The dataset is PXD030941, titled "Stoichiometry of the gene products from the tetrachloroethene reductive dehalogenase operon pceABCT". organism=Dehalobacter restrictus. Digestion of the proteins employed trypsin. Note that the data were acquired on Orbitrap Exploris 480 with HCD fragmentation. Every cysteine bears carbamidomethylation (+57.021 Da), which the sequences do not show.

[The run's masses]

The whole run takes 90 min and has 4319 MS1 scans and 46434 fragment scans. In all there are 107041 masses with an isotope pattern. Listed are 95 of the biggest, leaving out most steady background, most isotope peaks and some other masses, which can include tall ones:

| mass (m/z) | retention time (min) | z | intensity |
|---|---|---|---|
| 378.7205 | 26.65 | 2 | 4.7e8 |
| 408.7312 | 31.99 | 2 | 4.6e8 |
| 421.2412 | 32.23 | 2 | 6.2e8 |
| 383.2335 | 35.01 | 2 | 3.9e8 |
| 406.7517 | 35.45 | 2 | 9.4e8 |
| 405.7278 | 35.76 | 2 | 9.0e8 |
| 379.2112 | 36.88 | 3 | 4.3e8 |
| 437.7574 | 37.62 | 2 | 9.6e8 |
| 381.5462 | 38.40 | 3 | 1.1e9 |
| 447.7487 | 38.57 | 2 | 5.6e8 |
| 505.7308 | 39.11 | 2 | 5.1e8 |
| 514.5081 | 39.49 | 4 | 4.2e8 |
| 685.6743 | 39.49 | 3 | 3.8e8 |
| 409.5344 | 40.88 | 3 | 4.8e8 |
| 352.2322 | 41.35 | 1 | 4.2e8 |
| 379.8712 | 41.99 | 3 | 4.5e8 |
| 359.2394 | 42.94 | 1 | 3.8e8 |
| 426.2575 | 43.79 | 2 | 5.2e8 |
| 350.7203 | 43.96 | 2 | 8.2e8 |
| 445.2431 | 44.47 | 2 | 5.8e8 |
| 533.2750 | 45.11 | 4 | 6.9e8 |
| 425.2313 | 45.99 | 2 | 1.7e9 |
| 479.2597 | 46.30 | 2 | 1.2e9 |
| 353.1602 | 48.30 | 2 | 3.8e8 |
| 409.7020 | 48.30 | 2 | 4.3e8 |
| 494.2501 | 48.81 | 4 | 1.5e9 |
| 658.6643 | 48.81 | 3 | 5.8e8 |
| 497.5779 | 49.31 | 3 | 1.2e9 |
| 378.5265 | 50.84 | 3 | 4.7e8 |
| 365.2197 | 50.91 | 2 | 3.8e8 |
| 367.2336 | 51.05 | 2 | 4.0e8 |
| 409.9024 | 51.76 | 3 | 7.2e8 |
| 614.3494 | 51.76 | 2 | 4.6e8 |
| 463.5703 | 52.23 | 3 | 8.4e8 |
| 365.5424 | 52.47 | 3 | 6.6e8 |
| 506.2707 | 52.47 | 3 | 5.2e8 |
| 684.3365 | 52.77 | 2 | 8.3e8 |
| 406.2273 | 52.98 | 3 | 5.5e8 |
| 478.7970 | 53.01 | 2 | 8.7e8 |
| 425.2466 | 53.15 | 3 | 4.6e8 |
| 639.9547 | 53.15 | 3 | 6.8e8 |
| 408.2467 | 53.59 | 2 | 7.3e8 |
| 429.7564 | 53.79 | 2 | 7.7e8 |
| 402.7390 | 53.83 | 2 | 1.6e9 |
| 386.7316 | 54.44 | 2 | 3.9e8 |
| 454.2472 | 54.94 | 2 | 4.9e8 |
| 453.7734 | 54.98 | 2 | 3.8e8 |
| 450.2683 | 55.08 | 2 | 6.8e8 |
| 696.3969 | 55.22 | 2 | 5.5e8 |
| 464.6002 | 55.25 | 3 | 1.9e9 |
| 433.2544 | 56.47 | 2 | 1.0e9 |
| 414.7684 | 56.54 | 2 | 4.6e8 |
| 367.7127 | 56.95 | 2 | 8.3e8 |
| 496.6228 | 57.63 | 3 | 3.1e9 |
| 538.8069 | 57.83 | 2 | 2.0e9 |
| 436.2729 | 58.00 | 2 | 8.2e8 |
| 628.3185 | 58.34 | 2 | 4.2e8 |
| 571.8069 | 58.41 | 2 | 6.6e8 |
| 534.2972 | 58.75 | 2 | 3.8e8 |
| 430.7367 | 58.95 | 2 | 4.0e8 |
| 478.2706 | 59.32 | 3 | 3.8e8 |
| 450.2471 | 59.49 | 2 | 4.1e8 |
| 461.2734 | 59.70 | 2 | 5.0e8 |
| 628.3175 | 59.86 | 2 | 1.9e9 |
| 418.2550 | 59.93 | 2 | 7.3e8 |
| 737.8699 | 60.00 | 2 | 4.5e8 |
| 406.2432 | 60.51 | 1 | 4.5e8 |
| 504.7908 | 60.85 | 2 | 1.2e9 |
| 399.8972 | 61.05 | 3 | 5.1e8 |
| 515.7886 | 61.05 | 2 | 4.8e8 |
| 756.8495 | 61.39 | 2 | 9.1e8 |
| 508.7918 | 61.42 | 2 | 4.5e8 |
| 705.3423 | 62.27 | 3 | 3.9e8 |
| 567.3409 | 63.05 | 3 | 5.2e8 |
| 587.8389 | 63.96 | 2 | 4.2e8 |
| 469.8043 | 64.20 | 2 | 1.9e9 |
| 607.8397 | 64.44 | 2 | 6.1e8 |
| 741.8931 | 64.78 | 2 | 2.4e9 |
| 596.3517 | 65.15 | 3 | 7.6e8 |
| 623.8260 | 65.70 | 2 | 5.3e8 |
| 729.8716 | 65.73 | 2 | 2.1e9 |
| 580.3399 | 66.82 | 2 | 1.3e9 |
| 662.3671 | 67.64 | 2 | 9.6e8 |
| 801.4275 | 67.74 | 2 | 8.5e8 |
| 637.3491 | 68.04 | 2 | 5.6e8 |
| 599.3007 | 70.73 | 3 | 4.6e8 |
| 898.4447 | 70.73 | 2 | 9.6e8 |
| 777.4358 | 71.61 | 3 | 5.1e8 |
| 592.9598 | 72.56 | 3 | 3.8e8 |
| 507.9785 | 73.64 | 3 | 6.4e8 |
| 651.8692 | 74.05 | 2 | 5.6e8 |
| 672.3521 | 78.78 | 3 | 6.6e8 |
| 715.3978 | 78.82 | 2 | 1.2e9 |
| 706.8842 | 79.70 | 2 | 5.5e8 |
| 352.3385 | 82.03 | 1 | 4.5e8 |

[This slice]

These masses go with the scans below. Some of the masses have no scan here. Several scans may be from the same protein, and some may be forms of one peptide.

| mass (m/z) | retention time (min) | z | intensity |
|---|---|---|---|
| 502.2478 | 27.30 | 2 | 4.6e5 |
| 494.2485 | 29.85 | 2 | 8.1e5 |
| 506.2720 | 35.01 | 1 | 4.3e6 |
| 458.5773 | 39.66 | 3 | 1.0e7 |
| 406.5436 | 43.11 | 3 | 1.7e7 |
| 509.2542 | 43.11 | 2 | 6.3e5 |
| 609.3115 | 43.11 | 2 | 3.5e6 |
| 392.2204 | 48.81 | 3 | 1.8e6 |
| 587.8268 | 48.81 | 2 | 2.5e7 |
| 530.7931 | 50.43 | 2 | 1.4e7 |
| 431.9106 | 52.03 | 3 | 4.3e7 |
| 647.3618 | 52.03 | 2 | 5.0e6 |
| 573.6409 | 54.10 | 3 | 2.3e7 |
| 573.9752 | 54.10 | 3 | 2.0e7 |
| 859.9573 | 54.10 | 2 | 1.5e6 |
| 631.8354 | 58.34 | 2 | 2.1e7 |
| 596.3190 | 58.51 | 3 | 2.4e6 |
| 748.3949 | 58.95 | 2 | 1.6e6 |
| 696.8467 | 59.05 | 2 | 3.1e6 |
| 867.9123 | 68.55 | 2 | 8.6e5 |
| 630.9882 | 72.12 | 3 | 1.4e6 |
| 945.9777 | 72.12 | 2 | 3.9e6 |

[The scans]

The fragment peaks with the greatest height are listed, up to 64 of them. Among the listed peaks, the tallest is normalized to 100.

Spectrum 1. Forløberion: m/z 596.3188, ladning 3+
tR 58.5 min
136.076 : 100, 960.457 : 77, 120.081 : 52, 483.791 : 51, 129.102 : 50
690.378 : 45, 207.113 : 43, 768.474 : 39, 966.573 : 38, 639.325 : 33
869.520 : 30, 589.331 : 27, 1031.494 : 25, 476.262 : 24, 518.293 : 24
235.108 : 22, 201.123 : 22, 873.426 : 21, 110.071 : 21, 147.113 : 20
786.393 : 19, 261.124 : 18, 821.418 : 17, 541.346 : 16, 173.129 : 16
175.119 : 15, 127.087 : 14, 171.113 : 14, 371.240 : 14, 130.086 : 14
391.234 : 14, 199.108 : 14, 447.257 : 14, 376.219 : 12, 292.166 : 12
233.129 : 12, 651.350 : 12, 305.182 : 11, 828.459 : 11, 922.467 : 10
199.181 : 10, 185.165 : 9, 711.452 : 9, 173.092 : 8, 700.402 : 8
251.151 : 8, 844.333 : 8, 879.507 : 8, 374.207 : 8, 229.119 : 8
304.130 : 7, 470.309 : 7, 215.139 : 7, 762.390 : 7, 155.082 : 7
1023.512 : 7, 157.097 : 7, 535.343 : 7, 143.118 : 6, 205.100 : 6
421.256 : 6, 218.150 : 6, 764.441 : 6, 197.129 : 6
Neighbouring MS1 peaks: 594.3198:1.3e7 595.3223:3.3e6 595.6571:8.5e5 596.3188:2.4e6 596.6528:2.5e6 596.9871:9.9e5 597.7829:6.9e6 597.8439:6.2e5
Putative peptide: YKVPYITTMTAAAASAK
Confidence: 0.99
Assigned peaks: 147.113 -> y1, 218.150 -> y2, 305.182 -> y3, 376.219 -> y4, 447.257 -> y5, 518.293 -> y6, 589.331 -> y7, 690.378 -> y8, 821.418 -> y9, 922.467 -> y10, 1023.512 -> y11, 292.166 -> b2, 391.234 -> b3, 651.350 -> b5, 764.441 -> b6, 129.102 -> y1-H2O, 130.086 -> y1-NH3, 201.123 -> y2-NH3, 374.207 -> b3-NH3, 136.076 -> immonium Y

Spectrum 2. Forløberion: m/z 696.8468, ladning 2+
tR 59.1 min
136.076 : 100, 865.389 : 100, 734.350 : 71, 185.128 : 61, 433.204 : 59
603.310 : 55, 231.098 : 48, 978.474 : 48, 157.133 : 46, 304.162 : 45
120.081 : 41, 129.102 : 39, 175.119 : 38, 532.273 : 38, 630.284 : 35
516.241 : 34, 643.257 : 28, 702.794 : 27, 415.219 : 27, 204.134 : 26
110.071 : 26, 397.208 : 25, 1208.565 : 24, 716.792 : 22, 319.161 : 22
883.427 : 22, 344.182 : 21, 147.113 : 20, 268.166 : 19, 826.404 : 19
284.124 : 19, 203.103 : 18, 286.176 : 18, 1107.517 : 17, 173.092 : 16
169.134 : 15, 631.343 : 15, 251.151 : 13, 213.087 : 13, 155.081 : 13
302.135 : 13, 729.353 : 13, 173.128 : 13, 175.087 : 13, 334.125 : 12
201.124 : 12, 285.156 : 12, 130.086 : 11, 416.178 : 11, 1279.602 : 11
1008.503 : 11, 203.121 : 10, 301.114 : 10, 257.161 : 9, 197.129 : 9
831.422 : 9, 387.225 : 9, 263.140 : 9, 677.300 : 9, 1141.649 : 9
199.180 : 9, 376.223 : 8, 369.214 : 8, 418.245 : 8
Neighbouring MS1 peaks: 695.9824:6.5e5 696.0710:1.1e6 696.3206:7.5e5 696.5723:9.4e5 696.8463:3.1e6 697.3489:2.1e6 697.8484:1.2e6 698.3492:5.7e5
Putative peptide: IATEIMMAVNDGK
Confidence: 0.99
Assigned peaks: 147.113 -> y1, 204.134 -> y2, 319.161 -> y3, 433.204 -> y4, 532.273 -> y5, 603.310 -> y6, 734.350 -> y7, 865.389 -> y8, 978.474 -> y9, 1107.517 -> y10, 1208.565 -> y11, 1279.602 -> y12, 185.128 -> b2, 286.176 -> b3, 415.219 -> b4, 129.102 -> y1-H2O, 130.086 -> y1-NH3, 302.135 -> y3-NH3, 416.178 -> y4-NH3, 268.166 -> b3-H2O, 397.208 -> b4-H2O, 157.133 -> a2, 387.225 -> a4, 155.081 -> internal AT-H2O, 173.092 -> internal AT, 203.103 -> internal TE-CO, 213.087 -> internal TE-H2O, 231.098 -> internal TE, 285.156 -> internal AVN, 334.125 -> internal MMA, 344.182 -> internal TEI

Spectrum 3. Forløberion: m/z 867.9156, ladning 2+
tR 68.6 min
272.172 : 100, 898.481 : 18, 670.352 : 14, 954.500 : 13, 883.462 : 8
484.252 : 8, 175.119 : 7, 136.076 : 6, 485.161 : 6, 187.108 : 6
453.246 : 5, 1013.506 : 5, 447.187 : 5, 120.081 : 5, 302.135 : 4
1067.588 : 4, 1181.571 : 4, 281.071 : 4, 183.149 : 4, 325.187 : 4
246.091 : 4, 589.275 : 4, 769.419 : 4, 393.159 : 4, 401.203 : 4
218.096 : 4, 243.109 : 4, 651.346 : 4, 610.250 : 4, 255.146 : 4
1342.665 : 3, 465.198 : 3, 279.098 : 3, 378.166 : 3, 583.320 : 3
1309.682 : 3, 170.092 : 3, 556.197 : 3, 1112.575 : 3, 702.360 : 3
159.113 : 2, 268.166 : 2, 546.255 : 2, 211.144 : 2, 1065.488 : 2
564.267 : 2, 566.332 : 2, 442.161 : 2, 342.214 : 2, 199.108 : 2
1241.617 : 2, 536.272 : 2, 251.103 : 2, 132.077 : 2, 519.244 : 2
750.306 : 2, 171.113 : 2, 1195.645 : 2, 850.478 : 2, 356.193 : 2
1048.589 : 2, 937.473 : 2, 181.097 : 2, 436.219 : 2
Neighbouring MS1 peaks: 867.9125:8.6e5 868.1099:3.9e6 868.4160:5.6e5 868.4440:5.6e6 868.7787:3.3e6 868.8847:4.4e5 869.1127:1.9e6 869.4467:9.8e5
Putative peptide: NMFTEVDPVLGPEMR
Confidence: 0.99
Assigned peaks: 175.119 -> y1, 589.275 -> y5, 702.360 -> y6, 898.481 -> y8, 1013.506 -> y9, 1112.575 -> y10, 1241.617 -> y11, 1342.665 -> y12, 246.091 -> b2, 393.159 -> b3, 218.096 -> a2, 120.081 -> immonium F

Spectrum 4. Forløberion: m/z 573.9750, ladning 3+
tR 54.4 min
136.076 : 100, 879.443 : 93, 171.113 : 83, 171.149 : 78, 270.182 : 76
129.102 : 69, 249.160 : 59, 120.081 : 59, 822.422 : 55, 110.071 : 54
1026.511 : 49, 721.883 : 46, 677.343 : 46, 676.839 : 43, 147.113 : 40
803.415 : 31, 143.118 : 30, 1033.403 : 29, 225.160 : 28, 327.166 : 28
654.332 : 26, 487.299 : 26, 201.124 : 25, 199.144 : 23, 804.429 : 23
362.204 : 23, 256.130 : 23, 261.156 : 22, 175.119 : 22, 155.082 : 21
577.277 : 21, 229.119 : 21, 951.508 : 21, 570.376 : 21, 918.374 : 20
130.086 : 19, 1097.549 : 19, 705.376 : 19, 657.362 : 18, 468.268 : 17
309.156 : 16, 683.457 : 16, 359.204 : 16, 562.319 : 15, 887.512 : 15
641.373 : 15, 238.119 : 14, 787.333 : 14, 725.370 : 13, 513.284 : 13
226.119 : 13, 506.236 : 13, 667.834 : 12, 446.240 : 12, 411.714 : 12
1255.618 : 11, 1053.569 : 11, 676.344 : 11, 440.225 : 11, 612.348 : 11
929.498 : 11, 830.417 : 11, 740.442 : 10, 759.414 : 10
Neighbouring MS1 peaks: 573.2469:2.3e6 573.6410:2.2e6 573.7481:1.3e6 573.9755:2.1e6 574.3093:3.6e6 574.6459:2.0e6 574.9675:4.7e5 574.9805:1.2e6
Putative peptide: LYEGRPNIVDSITNK picked at isotope +1
Confidence: 0.99
Assigned peaks: 147.113 -> y1, 261.156 -> y2, 362.204 -> y3, 562.319 -> y5, 677.343 -> y6, 657.362 -> y12++, 721.883 -> y13++, 803.415 -> y14++, 830.417 -> b7, 129.102 -> y1-H2O, 130.086 -> y1-NH3, 249.160 -> a2, 440.225 -> internal EGRP, 506.236 -> internal YEGR, 136.076 -> immonium Y

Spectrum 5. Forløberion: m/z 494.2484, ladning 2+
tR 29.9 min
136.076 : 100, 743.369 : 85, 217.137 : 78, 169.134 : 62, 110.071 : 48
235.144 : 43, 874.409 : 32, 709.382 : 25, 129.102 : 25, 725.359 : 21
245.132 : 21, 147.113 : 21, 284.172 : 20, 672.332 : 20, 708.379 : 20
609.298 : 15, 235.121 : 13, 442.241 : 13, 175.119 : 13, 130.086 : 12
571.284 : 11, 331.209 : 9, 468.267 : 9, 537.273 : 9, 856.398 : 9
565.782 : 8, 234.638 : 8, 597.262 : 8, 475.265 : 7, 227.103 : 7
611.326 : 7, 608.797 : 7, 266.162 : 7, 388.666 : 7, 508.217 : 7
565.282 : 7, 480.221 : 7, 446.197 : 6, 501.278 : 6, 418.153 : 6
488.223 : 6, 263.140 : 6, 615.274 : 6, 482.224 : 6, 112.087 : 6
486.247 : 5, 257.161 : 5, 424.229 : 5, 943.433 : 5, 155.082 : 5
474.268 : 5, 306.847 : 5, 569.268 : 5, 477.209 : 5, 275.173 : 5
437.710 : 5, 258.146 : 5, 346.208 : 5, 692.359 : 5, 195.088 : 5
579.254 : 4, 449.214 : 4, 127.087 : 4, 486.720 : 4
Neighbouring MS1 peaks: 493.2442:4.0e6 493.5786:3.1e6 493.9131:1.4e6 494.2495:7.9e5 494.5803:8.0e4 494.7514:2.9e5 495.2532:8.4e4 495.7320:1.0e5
Putative peptide: IMATEGTHK
Confidence: 0.99
Assigned peaks: 147.113 -> y1, 284.172 -> y2, 442.241 -> y4, 571.284 -> y5, 672.332 -> y6, 743.369 -> y7, 874.409 -> y8, 437.710 -> y8++, 245.132 -> b2, 129.102 -> y1-H2O, 130.086 -> y1-NH3, 266.162 -> y2-H2O, 424.229 -> y4-H2O, 725.359 -> y7-H2O, 856.398 -> y8-H2O, 217.137 -> a2, 110.071 -> immonium H
Probably co-isolated: VYSGPEHPHQAQK (3+), giving 263.140 -> b2, 275.173 -> y2, 346.208 -> y3, 474.268 -> y4, 611.326 -> y5, 708.379 -> y6

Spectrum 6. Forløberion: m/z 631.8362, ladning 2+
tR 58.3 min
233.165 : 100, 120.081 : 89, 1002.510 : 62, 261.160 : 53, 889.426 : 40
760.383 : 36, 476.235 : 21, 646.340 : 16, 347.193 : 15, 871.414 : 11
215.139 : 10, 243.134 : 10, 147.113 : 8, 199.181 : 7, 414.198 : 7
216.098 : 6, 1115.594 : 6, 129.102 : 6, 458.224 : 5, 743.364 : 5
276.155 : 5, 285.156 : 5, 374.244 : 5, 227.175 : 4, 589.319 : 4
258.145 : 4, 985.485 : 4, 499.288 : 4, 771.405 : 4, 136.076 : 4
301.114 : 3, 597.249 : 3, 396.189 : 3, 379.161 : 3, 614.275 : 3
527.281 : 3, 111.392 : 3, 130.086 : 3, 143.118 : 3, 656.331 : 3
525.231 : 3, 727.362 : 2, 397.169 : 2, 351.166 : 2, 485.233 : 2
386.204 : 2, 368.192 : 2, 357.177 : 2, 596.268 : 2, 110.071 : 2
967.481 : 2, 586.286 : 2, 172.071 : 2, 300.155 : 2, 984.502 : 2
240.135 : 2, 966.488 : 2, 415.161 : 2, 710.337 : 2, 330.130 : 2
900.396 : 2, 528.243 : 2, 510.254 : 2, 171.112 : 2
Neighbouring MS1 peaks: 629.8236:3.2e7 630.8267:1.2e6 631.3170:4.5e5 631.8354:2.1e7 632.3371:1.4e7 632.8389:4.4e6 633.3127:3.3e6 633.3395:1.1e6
Putative peptide: FLLENGIEAEK
Confidence: 0.99
Assigned peaks: 147.113 -> y1, 276.155 -> y2, 347.193 -> y3, 476.235 -> y4, 589.319 -> y5, 646.340 -> y6, 760.383 -> y7, 889.426 -> y8, 1002.510 -> y9, 1115.594 -> y10, 261.160 -> b2, 374.244 -> b3, 129.102 -> y1-H2O, 130.086 -> y1-NH3, 258.145 -> y2-H2O, 458.224 -> y4-H2O, 743.364 -> y7-NH3, 871.414 -> y8-H2O, 984.502 -> y9-H2O, 985.485 -> y9-NH3, 233.165 -> a2, 143.118 -> internal GI-CO, 171.112 -> internal GI, 172.071 -> internal NG, 199.181 -> internal LL-CO, 215.139 -> internal LE-CO, 227.175 -> internal LL, 243.134 -> internal LE, 285.156 -> internal NGI, 300.155 -> internal GIE, 301.114 -> internal ENG, 330.130 -> internal EAE, 357.177 -> internal LEN, 414.198 -> internal LENG, 120.081 -> immonium F

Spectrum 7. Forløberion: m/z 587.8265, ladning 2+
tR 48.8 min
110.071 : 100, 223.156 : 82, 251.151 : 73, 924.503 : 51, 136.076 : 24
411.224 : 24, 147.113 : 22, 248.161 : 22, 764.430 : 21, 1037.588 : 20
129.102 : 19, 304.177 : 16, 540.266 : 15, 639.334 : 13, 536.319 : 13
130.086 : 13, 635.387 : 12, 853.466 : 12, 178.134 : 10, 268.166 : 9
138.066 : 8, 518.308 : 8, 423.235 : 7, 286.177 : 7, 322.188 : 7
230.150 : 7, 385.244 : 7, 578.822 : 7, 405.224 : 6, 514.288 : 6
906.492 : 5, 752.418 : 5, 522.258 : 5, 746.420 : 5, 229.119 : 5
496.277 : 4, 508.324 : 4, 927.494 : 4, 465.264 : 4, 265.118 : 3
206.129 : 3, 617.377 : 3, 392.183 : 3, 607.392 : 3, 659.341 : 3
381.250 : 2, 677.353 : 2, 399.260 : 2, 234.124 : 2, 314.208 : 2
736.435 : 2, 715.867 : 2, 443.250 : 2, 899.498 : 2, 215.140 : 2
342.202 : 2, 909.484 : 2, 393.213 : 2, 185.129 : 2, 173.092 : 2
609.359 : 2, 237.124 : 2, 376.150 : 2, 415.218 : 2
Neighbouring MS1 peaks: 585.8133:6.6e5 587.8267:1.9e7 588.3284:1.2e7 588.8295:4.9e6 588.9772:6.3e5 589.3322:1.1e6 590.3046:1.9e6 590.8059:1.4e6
Putative peptide: HLATIVEYTK
Confidence: 0.99
Assigned peaks: 147.113 -> y1, 248.161 -> y2, 411.224 -> y3, 540.266 -> y4, 639.334 -> y5, 752.418 -> y6, 853.466 -> y7, 924.503 -> y8, 1037.588 -> y9, 251.151 -> b2, 322.188 -> b3, 423.235 -> b4, 536.319 -> b5, 635.387 -> b6, 764.430 -> b7, 927.494 -> b8, 129.102 -> y1-H2O, 130.086 -> y1-NH3, 230.150 -> y2-H2O, 393.213 -> y3-H2O, 522.258 -> y4-H2O, 906.492 -> y8-H2O, 304.177 -> b3-H2O, 405.224 -> b4-H2O, 518.308 -> b5-H2O, 617.377 -> b6-H2O, 746.420 -> b7-H2O, 909.484 -> b8-H2O, 223.156 -> a2, 508.324 -> a5, 607.392 -> a6, 736.435 -> a7, 899.498 -> a8, 578.822 -> prec-H2O++, 173.092 -> internal AT, 185.129 -> internal LA, 215.140 -> internal TI, 229.119 -> internal VE, 237.124 -> internal YT-CO, 265.118 -> internal YT, 268.166 -> internal LAT-H2O, 286.177 -> internal LAT, 314.208 -> internal TIV, 342.202 -> internal IVE, 385.244 -> internal ATIV, 392.183 -> internal VEY, 399.260 -> internal LATI, 443.250 -> internal TIVE, 110.071 -> immonium H, 136.076 -> immonium Y

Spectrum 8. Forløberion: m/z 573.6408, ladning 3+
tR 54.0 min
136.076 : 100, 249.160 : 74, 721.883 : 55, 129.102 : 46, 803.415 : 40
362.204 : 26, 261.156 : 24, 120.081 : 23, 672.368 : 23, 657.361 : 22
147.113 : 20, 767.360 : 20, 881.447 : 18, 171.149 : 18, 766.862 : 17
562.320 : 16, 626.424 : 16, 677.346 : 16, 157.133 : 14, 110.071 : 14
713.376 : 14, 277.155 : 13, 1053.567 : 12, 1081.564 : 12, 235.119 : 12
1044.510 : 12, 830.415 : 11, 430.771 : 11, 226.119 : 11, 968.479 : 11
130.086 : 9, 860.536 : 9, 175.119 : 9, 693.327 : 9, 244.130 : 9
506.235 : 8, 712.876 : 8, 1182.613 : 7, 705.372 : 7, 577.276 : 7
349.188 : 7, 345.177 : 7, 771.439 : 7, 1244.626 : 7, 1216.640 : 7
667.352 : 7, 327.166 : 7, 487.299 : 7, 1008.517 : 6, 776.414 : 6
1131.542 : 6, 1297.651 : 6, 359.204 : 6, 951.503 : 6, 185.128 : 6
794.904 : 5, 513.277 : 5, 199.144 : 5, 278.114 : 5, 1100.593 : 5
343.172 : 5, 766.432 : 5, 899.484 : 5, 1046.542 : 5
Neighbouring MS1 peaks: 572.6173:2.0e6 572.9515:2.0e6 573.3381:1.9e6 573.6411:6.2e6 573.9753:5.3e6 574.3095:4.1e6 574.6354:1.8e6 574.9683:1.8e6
Putative peptide: LYEGRPNIVDSITNK
Confidence: 0.99
Assigned peaks: 147.113 -> y1, 261.156 -> y2, 362.204 -> y3, 562.320 -> y5, 677.346 -> y6, 776.414 -> y7, 1100.593 -> y10, 657.361 -> y12++, 721.883 -> y13++, 803.415 -> y14++, 277.155 -> b2, 830.415 -> b7, 1244.626 -> b11, 129.102 -> y1-H2O, 130.086 -> y1-NH3, 244.130 -> y2-NH3, 345.177 -> y3-NH3, 712.876 -> y13-H2O++, 713.376 -> y13-NH3++, 794.904 -> y14-NH3++, 513.277 -> b9-NH3++, 249.160 -> a2, 1216.640 -> a11, 343.172 -> internal EGR, 506.235 -> internal YEGR, 136.076 -> immonium Y

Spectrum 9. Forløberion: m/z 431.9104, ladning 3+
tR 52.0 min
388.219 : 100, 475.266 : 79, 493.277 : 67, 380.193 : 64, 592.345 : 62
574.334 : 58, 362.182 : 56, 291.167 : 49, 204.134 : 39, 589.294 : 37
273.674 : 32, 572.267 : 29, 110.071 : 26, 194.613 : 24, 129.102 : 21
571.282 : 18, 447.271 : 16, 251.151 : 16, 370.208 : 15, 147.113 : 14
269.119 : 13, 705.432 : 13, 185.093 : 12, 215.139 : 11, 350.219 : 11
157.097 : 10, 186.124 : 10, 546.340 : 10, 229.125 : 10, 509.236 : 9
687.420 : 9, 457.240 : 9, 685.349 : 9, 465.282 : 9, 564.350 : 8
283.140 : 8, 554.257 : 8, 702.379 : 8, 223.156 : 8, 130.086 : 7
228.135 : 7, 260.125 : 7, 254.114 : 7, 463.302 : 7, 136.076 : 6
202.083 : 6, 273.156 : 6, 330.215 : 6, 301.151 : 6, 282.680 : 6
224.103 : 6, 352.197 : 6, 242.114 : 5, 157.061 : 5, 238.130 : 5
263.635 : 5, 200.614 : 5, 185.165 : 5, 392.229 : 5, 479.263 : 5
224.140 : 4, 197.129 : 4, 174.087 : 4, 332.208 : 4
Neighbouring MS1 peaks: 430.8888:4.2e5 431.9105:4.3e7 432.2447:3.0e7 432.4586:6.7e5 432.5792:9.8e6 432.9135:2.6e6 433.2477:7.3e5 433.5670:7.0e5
Putative peptide: EIHLVINSPSGK
Confidence: 0.99
Assigned peaks: 147.113 -> y1, 204.134 -> y2, 291.167 -> y3, 388.219 -> y4, 194.613 -> y4++, 238.130 -> y5++, 589.294 -> y6, 702.379 -> y7, 380.193 -> b3, 493.277 -> b4, 592.345 -> b5, 705.432 -> b6, 129.102 -> y1-H2O, 130.086 -> y1-NH3, 186.124 -> y2-H2O, 273.156 -> y3-H2O, 370.208 -> y4-H2O, 457.240 -> y5-H2O, 229.125 -> y5-H2O++, 571.282 -> y6-H2O, 572.267 -> y6-NH3, 685.349 -> y7-NH3, 362.182 -> b3-H2O, 475.266 -> b4-H2O, 574.334 -> b5-H2O, 687.420 -> b6-H2O, 215.139 -> a2, 352.197 -> a3, 465.282 -> a4, 564.350 -> a5, 157.097 -> internal SP-CO, 174.087 -> internal NS-CO, 185.093 -> internal SP, 202.083 -> internal NS, 223.156 -> internal IH-CO, 224.103 -> internal PSG-H2O, 228.135 -> internal IN, 242.114 -> internal PSG, 251.151 -> internal IH, 350.219 -> internal HLV, 463.302 -> internal IHLV, 110.071 -> immonium H

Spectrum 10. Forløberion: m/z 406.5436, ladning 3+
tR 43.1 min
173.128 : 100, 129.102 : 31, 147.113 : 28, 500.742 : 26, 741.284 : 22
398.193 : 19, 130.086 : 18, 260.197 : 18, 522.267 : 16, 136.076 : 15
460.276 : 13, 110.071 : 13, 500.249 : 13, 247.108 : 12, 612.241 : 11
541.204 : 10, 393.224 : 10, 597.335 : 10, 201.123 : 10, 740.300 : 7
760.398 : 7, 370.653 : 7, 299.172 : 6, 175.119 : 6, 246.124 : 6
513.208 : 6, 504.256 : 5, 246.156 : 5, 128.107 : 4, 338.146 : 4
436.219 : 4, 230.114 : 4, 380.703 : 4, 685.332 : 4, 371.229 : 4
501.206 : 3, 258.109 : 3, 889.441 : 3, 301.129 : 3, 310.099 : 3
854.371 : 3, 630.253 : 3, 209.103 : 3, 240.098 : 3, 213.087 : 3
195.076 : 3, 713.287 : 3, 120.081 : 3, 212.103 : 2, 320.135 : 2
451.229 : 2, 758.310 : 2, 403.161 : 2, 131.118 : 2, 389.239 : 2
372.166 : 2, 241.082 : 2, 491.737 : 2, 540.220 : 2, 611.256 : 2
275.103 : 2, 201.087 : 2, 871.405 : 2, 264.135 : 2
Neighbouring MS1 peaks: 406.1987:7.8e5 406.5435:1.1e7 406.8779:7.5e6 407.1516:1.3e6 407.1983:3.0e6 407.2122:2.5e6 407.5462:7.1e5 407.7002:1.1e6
Putative peptide: SLQEYHAEIK
Confidence: 0.99
Assigned peaks: 147.113 -> y1, 260.197 -> y2, 389.239 -> y3, 460.276 -> y4, 597.335 -> y5, 299.172 -> y5++, 760.398 -> y6, 380.703 -> y6++, 889.441 -> y7, 201.123 -> b2, 129.102 -> y1-H2O, 130.086 -> y1-NH3, 371.229 -> y3-H2O, 436.219 -> y7-H2O++, 500.249 -> y8-H2O++, 500.742 -> y8-NH3++, 173.128 -> a2, 201.087 -> internal AE, 209.103 -> internal HA, 230.114 -> internal QE-CO, 240.098 -> internal QE-H2O, 258.109 -> internal QE, 301.129 -> internal YH, 320.135 -> internal HAE-H2O, 338.146 -> internal HAE, 372.166 -> internal YHA, 451.229 -> internal HAEI, 501.206 -> internal EYHA, 110.071 -> immonium H, 136.076 -> immonium Y

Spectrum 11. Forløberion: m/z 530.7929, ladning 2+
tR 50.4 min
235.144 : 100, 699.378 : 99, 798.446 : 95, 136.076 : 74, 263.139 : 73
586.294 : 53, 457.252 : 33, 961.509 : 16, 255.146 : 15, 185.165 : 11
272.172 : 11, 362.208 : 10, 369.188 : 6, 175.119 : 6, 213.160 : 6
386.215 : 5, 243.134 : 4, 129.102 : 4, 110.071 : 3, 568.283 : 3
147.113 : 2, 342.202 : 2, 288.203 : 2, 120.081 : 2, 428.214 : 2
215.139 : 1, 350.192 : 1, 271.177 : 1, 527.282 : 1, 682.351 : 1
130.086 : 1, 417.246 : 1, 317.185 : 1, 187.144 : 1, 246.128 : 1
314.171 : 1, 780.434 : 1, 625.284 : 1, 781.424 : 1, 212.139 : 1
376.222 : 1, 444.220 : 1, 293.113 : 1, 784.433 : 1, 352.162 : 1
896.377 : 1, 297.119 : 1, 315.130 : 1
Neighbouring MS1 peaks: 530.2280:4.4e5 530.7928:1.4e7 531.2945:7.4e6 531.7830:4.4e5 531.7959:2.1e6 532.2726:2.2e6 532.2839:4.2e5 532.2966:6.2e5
Putative peptide: VYVLEANPR
Confidence: 0.99
Assigned peaks: 175.119 -> y1, 272.172 -> y2, 386.215 -> y3, 457.252 -> y4, 586.294 -> y5, 699.378 -> y6, 350.192 -> y6++, 798.446 -> y7, 961.509 -> y8, 263.139 -> b2, 362.208 -> b3, 255.146 -> y2-NH3, 369.188 -> y3-NH3, 568.283 -> y5-H2O, 682.351 -> y6-NH3, 780.434 -> y7-H2O, 781.424 -> y7-NH3, 235.144 -> a2, 185.165 -> internal VL-CO, 213.160 -> internal VL, 215.139 -> internal LE-CO, 243.134 -> internal LE, 297.119 -> internal EAN-H2O, 314.171 -> internal LEA, 315.130 -> internal EAN, 342.202 -> internal VLE, 376.222 -> internal YVL, 428.214 -> internal LEAN, 136.076 -> immonium Y

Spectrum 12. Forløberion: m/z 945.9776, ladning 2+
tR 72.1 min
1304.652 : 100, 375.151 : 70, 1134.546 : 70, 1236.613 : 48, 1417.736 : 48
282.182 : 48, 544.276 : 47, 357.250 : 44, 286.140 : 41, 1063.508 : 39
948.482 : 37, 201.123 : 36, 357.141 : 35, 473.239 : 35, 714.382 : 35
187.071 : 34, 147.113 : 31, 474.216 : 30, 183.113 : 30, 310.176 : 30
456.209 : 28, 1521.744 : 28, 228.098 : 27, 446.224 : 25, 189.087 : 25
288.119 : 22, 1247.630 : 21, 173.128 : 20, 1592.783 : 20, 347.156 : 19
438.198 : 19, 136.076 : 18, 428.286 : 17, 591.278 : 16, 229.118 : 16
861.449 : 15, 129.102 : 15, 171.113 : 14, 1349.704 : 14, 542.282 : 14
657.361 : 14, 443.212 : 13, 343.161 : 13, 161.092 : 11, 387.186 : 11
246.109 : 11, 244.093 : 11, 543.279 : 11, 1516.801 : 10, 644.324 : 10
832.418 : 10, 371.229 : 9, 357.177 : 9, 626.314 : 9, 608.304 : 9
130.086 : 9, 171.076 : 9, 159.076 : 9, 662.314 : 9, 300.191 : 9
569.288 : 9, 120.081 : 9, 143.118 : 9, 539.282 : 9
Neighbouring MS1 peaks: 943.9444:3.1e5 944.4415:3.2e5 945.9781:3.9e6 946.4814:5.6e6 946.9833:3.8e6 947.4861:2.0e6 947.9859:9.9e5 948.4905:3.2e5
Putative peptide: STGEVLGLADSFGLAYYK
Confidence: 0.99
Assigned peaks: 147.113 -> y1, 310.176 -> y2, 473.239 -> y3, 544.276 -> y4, 657.361 -> y5, 714.382 -> y6, 861.449 -> y7, 948.482 -> y8, 1063.508 -> y9, 1134.546 -> y10, 1247.630 -> y11, 1304.652 -> y12, 1417.736 -> y13, 1516.801 -> y14, 189.087 -> b2, 246.109 -> b3, 375.151 -> b4, 474.216 -> b5, 644.324 -> b7, 129.102 -> y1-H2O, 130.086 -> y1-NH3, 171.076 -> b2-H2O, 228.098 -> b3-H2O, 357.141 -> b4-H2O, 456.209 -> b5-H2O, 569.288 -> b6-H2O, 626.314 -> b7-H2O, 161.092 -> a2, 347.156 -> a4, 446.224 -> a5, 143.118 -> internal LG-CO, 159.076 -> internal TG, 171.113 -> internal LG, 187.071 -> internal GE, 201.123 -> internal EV-CO, 229.118 -> internal EV, 286.140 -> internal GEV, 288.119 -> internal TGE, 357.177 -> internal GLAD, 387.186 -> internal TGEV, 120.081 -> immonium F, 136.076 -> immonium Y

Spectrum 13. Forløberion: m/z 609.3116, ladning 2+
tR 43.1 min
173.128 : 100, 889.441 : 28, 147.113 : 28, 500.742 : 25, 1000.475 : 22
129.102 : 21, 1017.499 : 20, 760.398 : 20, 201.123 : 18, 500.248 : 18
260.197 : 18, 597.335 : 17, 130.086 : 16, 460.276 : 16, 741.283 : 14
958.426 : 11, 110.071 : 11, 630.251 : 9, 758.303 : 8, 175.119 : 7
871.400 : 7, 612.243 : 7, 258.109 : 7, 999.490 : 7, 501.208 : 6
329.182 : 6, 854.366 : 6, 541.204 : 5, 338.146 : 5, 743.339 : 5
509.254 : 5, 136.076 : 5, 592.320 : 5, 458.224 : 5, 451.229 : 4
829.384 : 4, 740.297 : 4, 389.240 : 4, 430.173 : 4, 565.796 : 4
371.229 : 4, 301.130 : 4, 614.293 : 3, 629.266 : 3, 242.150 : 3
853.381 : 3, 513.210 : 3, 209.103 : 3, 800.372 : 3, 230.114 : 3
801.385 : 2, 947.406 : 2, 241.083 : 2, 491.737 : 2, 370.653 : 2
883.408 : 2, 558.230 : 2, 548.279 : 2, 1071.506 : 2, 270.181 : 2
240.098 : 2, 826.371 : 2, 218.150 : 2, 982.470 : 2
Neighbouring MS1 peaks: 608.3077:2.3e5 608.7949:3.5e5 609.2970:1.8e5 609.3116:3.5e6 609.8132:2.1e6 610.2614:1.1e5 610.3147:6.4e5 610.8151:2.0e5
The same neutral mass as scan 10, at another charge and at about the same time. Recurring here: scan 10's b2, y1, y2, y3, y4, y5, y6 and y7.
Putative peptide: SLQEYHAEIK
Confidence: 0.99
Assigned peaks: 147.113 -> y1, 260.197 -> y2, 389.240 -> y3, 460.276 -> y4, 597.335 -> y5, 760.398 -> y6, 889.441 -> y7, 1017.499 -> y8, 509.254 -> y8++, 565.796 -> y9++, 201.123 -> b2, 329.182 -> b3, 458.224 -> b4, 829.384 -> b7, 958.426 -> b8, 1071.506 -> b9, 129.102 -> y1-H2O, 130.086 -> y1-NH3, 371.229 -> y3-H2O, 999.490 -> y8-H2O, 1000.475 -> y8-NH3, 500.248 -> y8-H2O++, 500.742 -> y8-NH3++, 173.128 -> a2, 801.385 -> a7, 209.103 -> internal HA, 230.114 -> internal QE-CO, 240.098 -> internal QE-H2O, 242.150 -> internal LQ, 258.109 -> internal QE, 301.130 -> internal YH, 338.146 -> internal HAE, 430.173 -> internal EYH, 451.229 -> internal HAEI, 501.208 -> internal EYHA, 558.230 -> internal QEYH, 110.071 -> immonium H, 136.076 -> immonium Y

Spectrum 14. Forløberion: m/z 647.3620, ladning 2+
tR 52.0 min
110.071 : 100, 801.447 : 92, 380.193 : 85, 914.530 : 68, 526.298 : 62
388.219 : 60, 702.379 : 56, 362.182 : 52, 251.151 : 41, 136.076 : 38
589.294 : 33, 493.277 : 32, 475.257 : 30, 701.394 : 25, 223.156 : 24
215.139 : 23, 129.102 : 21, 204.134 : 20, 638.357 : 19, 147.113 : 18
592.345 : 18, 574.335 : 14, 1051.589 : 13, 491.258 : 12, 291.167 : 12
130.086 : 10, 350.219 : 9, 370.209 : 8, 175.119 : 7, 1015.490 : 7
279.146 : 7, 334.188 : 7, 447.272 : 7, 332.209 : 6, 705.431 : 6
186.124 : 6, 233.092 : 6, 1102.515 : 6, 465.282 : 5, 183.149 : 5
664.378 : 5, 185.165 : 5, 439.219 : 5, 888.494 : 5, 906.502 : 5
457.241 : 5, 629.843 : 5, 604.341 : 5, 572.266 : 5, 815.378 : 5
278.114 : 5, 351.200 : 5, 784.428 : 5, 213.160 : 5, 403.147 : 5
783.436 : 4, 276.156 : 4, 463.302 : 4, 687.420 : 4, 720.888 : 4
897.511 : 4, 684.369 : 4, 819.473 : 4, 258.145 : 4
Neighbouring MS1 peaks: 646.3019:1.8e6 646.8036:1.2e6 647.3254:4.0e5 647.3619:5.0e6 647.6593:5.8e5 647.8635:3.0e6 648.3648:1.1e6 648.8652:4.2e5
The same neutral mass as scan 9, at another charge and at about the same time. Shared peaks include scan 9's b5, b6, y1, y2, y3, y4, y6 and y7.
Putative peptide: EIHLVINSPSGK
Confidence: 0.99
Assigned peaks: 147.113 -> y1, 204.134 -> y2, 291.167 -> y3, 388.219 -> y4, 589.294 -> y6, 702.379 -> y7, 801.447 -> y8, 914.530 -> y9, 1051.589 -> y10, 526.298 -> y10++, 380.193 -> b3, 493.277 -> b4, 592.345 -> b5, 705.431 -> b6, 819.473 -> b7, 906.502 -> b8, 129.102 -> y1-H2O, 130.086 -> y1-NH3, 186.124 -> y2-H2O, 370.209 -> y4-H2O, 457.241 -> y5-H2O, 572.266 -> y6-NH3, 684.369 -> y7-H2O, 783.436 -> y8-H2O, 784.428 -> y8-NH3, 897.511 -> y9-NH3, 362.182 -> b3-H2O, 574.335 -> b5-H2O, 687.420 -> b6-H2O, 888.494 -> b8-H2O, 215.139 -> a2, 465.282 -> a4, 638.357 -> prec-H2O++, 185.165 -> internal LV-CO, 213.160 -> internal LV, 223.156 -> internal IH-CO, 251.151 -> internal IH, 350.219 -> internal HLV, 463.302 -> internal IHLV, 110.071 -> immonium H
Probably co-isolated: TPEGDFRDIAHPISSAAR (3+), giving 175.119 -> y1, 491.258 -> y5, 604.341 -> y6, 701.394 -> y7, 1102.515 -> b10

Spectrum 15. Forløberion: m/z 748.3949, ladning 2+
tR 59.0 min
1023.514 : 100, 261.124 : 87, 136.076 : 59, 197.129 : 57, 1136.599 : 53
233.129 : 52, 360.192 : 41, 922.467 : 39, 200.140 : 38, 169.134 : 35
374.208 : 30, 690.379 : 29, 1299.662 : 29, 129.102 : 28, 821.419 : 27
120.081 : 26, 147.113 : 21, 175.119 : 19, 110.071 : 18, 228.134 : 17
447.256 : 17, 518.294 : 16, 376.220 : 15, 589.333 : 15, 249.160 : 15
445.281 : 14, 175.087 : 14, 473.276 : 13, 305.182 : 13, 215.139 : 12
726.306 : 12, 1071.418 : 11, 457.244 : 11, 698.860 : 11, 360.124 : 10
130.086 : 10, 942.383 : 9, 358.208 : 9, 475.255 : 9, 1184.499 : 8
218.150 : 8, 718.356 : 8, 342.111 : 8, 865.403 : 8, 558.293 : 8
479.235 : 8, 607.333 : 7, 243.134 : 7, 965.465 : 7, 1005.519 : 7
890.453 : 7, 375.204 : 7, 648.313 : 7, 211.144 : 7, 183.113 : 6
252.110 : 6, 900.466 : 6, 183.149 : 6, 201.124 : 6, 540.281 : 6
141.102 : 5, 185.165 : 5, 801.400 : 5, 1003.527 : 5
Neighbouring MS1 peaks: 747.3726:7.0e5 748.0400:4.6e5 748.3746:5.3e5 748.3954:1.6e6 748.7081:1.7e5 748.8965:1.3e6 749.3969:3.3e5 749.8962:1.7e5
Relative to scan 1, the neutral mass is about 291.16 Da lighter. The peaks in common include that scan's y4, y5, y6, y7, y8, y9, y10 and y11. Shifted by that mass: scan 1's b5 to 360.192 (b3 here), b6 to 473.276 (b4 here).
Putative peptide: VPYITTMTAAAASAK
Confidence: 0.99
Assigned peaks: 147.113 -> y1, 218.150 -> y2, 305.182 -> y3, 376.220 -> y4, 447.256 -> y5, 518.294 -> y6, 589.333 -> y7, 690.379 -> y8, 821.419 -> y9, 922.467 -> y10, 1023.514 -> y11, 1136.599 -> y12, 1299.662 -> y13, 698.860 -> y14++, 197.129 -> b2, 360.192 -> b3, 473.276 -> b4, 129.102 -> y1-H2O, 130.086 -> y1-NH3, 200.140 -> y2-H2O, 201.124 -> y2-NH3, 358.208 -> y4-H2O, 169.134 -> a2, 445.281 -> a4, 215.139 -> internal IT, 233.129 -> internal PY-CO, 261.124 -> internal PY, 374.208 -> internal PYI, 475.255 -> internal PYIT, 136.076 -> immonium Y
Probably co-isolated: KNHNIPLLQIETDYSDADR (3+), giving 175.119 -> y1, 607.333 -> b5, 726.306 -> y6, 942.383 -> y8, 1071.418 -> y9

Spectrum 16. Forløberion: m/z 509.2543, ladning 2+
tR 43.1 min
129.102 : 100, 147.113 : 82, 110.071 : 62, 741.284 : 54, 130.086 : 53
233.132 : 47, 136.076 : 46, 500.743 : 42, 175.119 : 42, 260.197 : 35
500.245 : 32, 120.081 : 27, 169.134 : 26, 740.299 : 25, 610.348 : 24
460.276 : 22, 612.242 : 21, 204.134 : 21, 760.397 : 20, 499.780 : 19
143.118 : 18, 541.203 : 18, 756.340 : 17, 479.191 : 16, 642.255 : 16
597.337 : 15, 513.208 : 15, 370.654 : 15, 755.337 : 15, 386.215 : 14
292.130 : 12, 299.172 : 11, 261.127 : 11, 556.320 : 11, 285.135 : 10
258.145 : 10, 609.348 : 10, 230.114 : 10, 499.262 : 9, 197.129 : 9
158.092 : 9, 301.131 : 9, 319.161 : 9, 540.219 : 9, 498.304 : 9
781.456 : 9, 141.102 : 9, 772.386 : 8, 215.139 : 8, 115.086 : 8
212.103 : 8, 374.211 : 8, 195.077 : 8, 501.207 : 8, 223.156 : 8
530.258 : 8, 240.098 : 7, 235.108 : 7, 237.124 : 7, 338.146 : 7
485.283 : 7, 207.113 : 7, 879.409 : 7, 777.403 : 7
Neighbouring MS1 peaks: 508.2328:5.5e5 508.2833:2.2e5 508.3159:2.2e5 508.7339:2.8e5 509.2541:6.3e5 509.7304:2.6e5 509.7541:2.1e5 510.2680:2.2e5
Relative to scan 13, this peptide measures about 200.11 Da lighter. The two peak together, so the shorter may have broken off the longer in the ion source. Shared peaks include scan 13's y1, y2, y4, y5 and y6.
Putative peptide: QEYHAEIK
Confidence: 0.99
Assigned peaks: 147.113 -> y1, 260.197 -> y2, 460.276 -> y4, 597.337 -> y5, 299.172 -> y5++, 760.397 -> y6, 129.102 -> y1-H2O, 130.086 -> y1-NH3, 240.098 -> b2-H2O, 540.219 -> b4-H2O, 541.203 -> b4-NH3, 612.242 -> b5-NH3, 740.299 -> b6-H2O, 741.284 -> b6-NH3, 370.654 -> b6-H2O++, 230.114 -> a2, 500.245 -> prec-H2O++, 500.743 -> prec-NH3++, 301.131 -> internal YH, 338.146 -> internal HAE, 501.207 -> internal EYHA, 110.071 -> immonium H, 136.076 -> immonium Y

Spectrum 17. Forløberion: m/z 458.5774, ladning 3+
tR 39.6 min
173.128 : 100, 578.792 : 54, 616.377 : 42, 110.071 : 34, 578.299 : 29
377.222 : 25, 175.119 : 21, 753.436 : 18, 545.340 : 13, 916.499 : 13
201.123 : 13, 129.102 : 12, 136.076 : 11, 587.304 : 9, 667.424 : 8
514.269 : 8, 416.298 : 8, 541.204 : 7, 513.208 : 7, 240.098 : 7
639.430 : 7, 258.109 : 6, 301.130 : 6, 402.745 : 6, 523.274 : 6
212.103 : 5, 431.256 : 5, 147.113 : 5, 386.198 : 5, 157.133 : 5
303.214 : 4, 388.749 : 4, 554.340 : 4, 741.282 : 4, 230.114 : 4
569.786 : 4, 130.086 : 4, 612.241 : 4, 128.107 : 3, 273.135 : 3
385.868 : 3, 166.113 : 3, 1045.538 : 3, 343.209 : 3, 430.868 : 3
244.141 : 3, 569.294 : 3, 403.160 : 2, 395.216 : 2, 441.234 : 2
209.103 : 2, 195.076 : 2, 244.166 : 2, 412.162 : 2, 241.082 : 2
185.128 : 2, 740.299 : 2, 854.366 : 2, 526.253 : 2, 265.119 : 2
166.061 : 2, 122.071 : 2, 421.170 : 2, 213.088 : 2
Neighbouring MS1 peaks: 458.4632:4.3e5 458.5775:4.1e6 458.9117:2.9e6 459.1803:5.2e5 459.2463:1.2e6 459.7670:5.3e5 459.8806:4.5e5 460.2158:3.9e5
Compared with scan 10, the neutral mass is about 156.10 Da heavier. Shared peaks include that scan's b2. Shifted by that mass: that scan's y1 to 303.214 (y2 here), y2 to 416.298 (y3 here), y3 to 545.340 (y4 here), y4 to 616.377 (y5 here), y5 to 753.436 (y6 here).
Putative peptide: SLQEYHAEIKR
Confidence: 0.99
Assigned peaks: 175.119 -> y1, 303.214 -> y2, 416.298 -> y3, 545.340 -> y4, 616.377 -> y5, 753.436 -> y6, 377.222 -> y6++, 916.499 -> y7, 1045.538 -> y8, 523.274 -> y8++, 587.304 -> y9++, 201.123 -> b2, 514.269 -> y8-H2O++, 578.299 -> y9-H2O++, 578.792 -> y9-NH3++, 173.128 -> a2, 209.103 -> internal HA, 230.114 -> internal QE-CO, 240.098 -> internal QE-H2O, 258.109 -> internal QE, 273.135 -> internal YH-CO, 301.130 -> internal YH, 403.160 -> internal QEY-H2O, 421.170 -> internal QEY, 110.071 -> immonium H, 136.076 -> immonium Y

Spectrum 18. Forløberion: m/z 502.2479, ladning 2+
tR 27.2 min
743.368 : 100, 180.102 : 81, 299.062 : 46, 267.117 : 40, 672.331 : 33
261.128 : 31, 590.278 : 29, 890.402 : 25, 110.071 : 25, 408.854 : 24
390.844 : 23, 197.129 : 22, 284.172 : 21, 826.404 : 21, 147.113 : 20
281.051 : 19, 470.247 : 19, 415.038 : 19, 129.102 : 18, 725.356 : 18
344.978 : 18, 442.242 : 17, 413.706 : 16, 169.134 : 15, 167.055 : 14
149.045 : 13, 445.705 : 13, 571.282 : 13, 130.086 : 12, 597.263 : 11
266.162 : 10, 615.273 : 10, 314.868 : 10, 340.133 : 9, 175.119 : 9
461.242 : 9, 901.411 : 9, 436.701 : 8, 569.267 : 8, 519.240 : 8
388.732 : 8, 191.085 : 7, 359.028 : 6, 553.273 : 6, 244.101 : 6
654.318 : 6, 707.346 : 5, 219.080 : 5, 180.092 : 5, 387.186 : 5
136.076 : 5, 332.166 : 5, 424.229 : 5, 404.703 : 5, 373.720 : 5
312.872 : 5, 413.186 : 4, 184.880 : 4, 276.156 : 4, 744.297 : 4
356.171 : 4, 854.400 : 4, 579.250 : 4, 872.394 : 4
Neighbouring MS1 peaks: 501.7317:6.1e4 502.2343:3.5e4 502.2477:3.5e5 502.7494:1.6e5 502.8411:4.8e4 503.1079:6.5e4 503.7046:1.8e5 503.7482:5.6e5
Compared with scan 5, this peptide measures about 16.00 Da heavier. Recurring here: that scan's y1, y2, y4, y5, y6 and y7. Shifted by that mass, divided by the ion's charge: that scan's b2 to 261.128, y8 to 890.402, y8++ to 445.705.
Putative peptide: IM[Oxidation]ATEGTHK
Confidence: 0.99
Assigned peaks: 147.113 -> y1, 284.172 -> y2, 442.242 -> y4, 571.282 -> y5, 672.331 -> y6, 743.368 -> y7, 890.402 -> y8, 445.705 -> y8++, 261.128 -> b2, 332.166 -> b3, 129.102 -> y1-H2O, 130.086 -> y1-NH3, 266.162 -> y2-H2O, 424.229 -> y4-H2O, 553.273 -> y5-H2O, 654.318 -> y6-H2O, 725.356 -> y7-H2O, 826.404 -> y8-CH4SO, 872.394 -> y8-H2O, 413.706 -> y8-CH4SO++, 436.701 -> y8-H2O++, 197.129 -> b2-CH4SO, 470.247 -> prec-CH4SO++, 110.071 -> immonium H

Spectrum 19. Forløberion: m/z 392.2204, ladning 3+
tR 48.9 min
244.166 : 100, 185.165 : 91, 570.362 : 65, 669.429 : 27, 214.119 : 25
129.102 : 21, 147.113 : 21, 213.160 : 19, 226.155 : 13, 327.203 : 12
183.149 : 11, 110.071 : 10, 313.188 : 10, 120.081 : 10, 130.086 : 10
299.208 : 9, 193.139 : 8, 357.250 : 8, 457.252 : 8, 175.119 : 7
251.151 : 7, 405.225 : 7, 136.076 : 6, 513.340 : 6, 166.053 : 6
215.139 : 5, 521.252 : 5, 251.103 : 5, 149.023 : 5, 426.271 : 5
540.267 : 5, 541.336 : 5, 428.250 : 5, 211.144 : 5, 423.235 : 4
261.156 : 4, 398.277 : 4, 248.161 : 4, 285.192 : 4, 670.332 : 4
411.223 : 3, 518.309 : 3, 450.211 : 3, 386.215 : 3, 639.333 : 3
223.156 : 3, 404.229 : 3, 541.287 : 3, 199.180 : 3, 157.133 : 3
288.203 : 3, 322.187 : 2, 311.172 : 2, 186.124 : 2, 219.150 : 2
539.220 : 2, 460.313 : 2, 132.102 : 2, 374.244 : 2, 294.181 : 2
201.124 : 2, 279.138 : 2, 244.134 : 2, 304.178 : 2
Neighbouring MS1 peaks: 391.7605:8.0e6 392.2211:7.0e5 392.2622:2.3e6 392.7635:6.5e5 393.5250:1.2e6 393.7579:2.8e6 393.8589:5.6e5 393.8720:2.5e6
The same neutral mass as scan 7, at another charge and at about the same time. The peaks in common include that scan's b2, b3, b4, y1, y2, y3, y4 and y5.
Putative peptide: HLATIVEYTK
Confidence: 0.90
Assigned peaks: 147.113 -> y1, 248.161 -> y2, 411.223 -> y3, 540.267 -> y4, 639.333 -> y5, 251.151 -> b2, 322.187 -> b3, 423.235 -> b4, 129.102 -> y1-H2O, 130.086 -> y1-NH3, 304.178 -> b3-H2O, 405.225 -> b4-H2O, 518.309 -> b5-H2O, 223.156 -> a2, 386.215 -> prec-H2O+++, 110.071 -> immonium H, 136.076 -> immonium Y
Probably co-isolated: IVGGVIPK (2+), giving 213.160 -> b2, 244.166 -> y2, 327.203 -> b4, 357.250 -> y3, 426.271 -> b5, 513.340 -> y5, 570.362 -> y6, 669.429 -> y7

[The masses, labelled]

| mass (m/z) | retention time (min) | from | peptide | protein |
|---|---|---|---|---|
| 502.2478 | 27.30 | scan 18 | IM[Oxidation]ATEGTHK | carB |
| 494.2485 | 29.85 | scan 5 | IMATEGTHK | carB |
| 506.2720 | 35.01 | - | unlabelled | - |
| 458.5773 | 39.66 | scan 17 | SLQEYHAEIKR | carB |
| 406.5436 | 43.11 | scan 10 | SLQEYHAEIK | carB |
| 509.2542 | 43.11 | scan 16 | QEYHAEIK | carB |
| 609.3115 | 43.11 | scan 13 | SLQEYHAEIK | carB |
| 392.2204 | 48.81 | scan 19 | HLATIVEYTK | carB |
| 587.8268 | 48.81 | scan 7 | HLATIVEYTK | carB |
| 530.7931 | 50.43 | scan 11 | VYVLEANPR | carB |
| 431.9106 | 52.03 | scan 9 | EIHLVINSPSGK | carB |
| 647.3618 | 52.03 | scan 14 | EIHLVINSPSGK | carB |
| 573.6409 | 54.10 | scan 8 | LYEGRPNIVDSITNK | carB |
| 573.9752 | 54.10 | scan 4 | LYEGRPNIVDSITNK picked at isotope +1 | carB |
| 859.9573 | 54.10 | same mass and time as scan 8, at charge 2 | LYEGRPNIVDSITNK | carB |
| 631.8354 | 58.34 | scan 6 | FLLENGIEAEK | carB |
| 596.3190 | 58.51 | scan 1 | YKVPYITTMTAAAASAK | carB |
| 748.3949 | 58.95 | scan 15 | VPYITTMTAAAASAK | carB |
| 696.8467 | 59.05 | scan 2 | IATEIMMAVNDGK | carB |
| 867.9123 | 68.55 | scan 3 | NMFTEVDPVLGPEMR | carB |
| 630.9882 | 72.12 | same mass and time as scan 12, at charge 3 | STGEVLGLADSFGLAYYK | carB |
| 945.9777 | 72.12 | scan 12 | STGEVLGLADSFGLAYYK | carB |

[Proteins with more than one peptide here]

- Scans 1, 2, 3, 4, 5, 6, 7, 8, 9, 10, 11, 12, 13, 14, 15, 16, 17, 18 and 19: 14 peptides of Carbamoyl-phosphate synthase large subunit (carB, A0A857DFD0). These scans cover residues 797-806, 829-837, 856-868, 893-925, 966-985, 989-1015, 1031-1047 and 1064-1074 of its 1074 residues.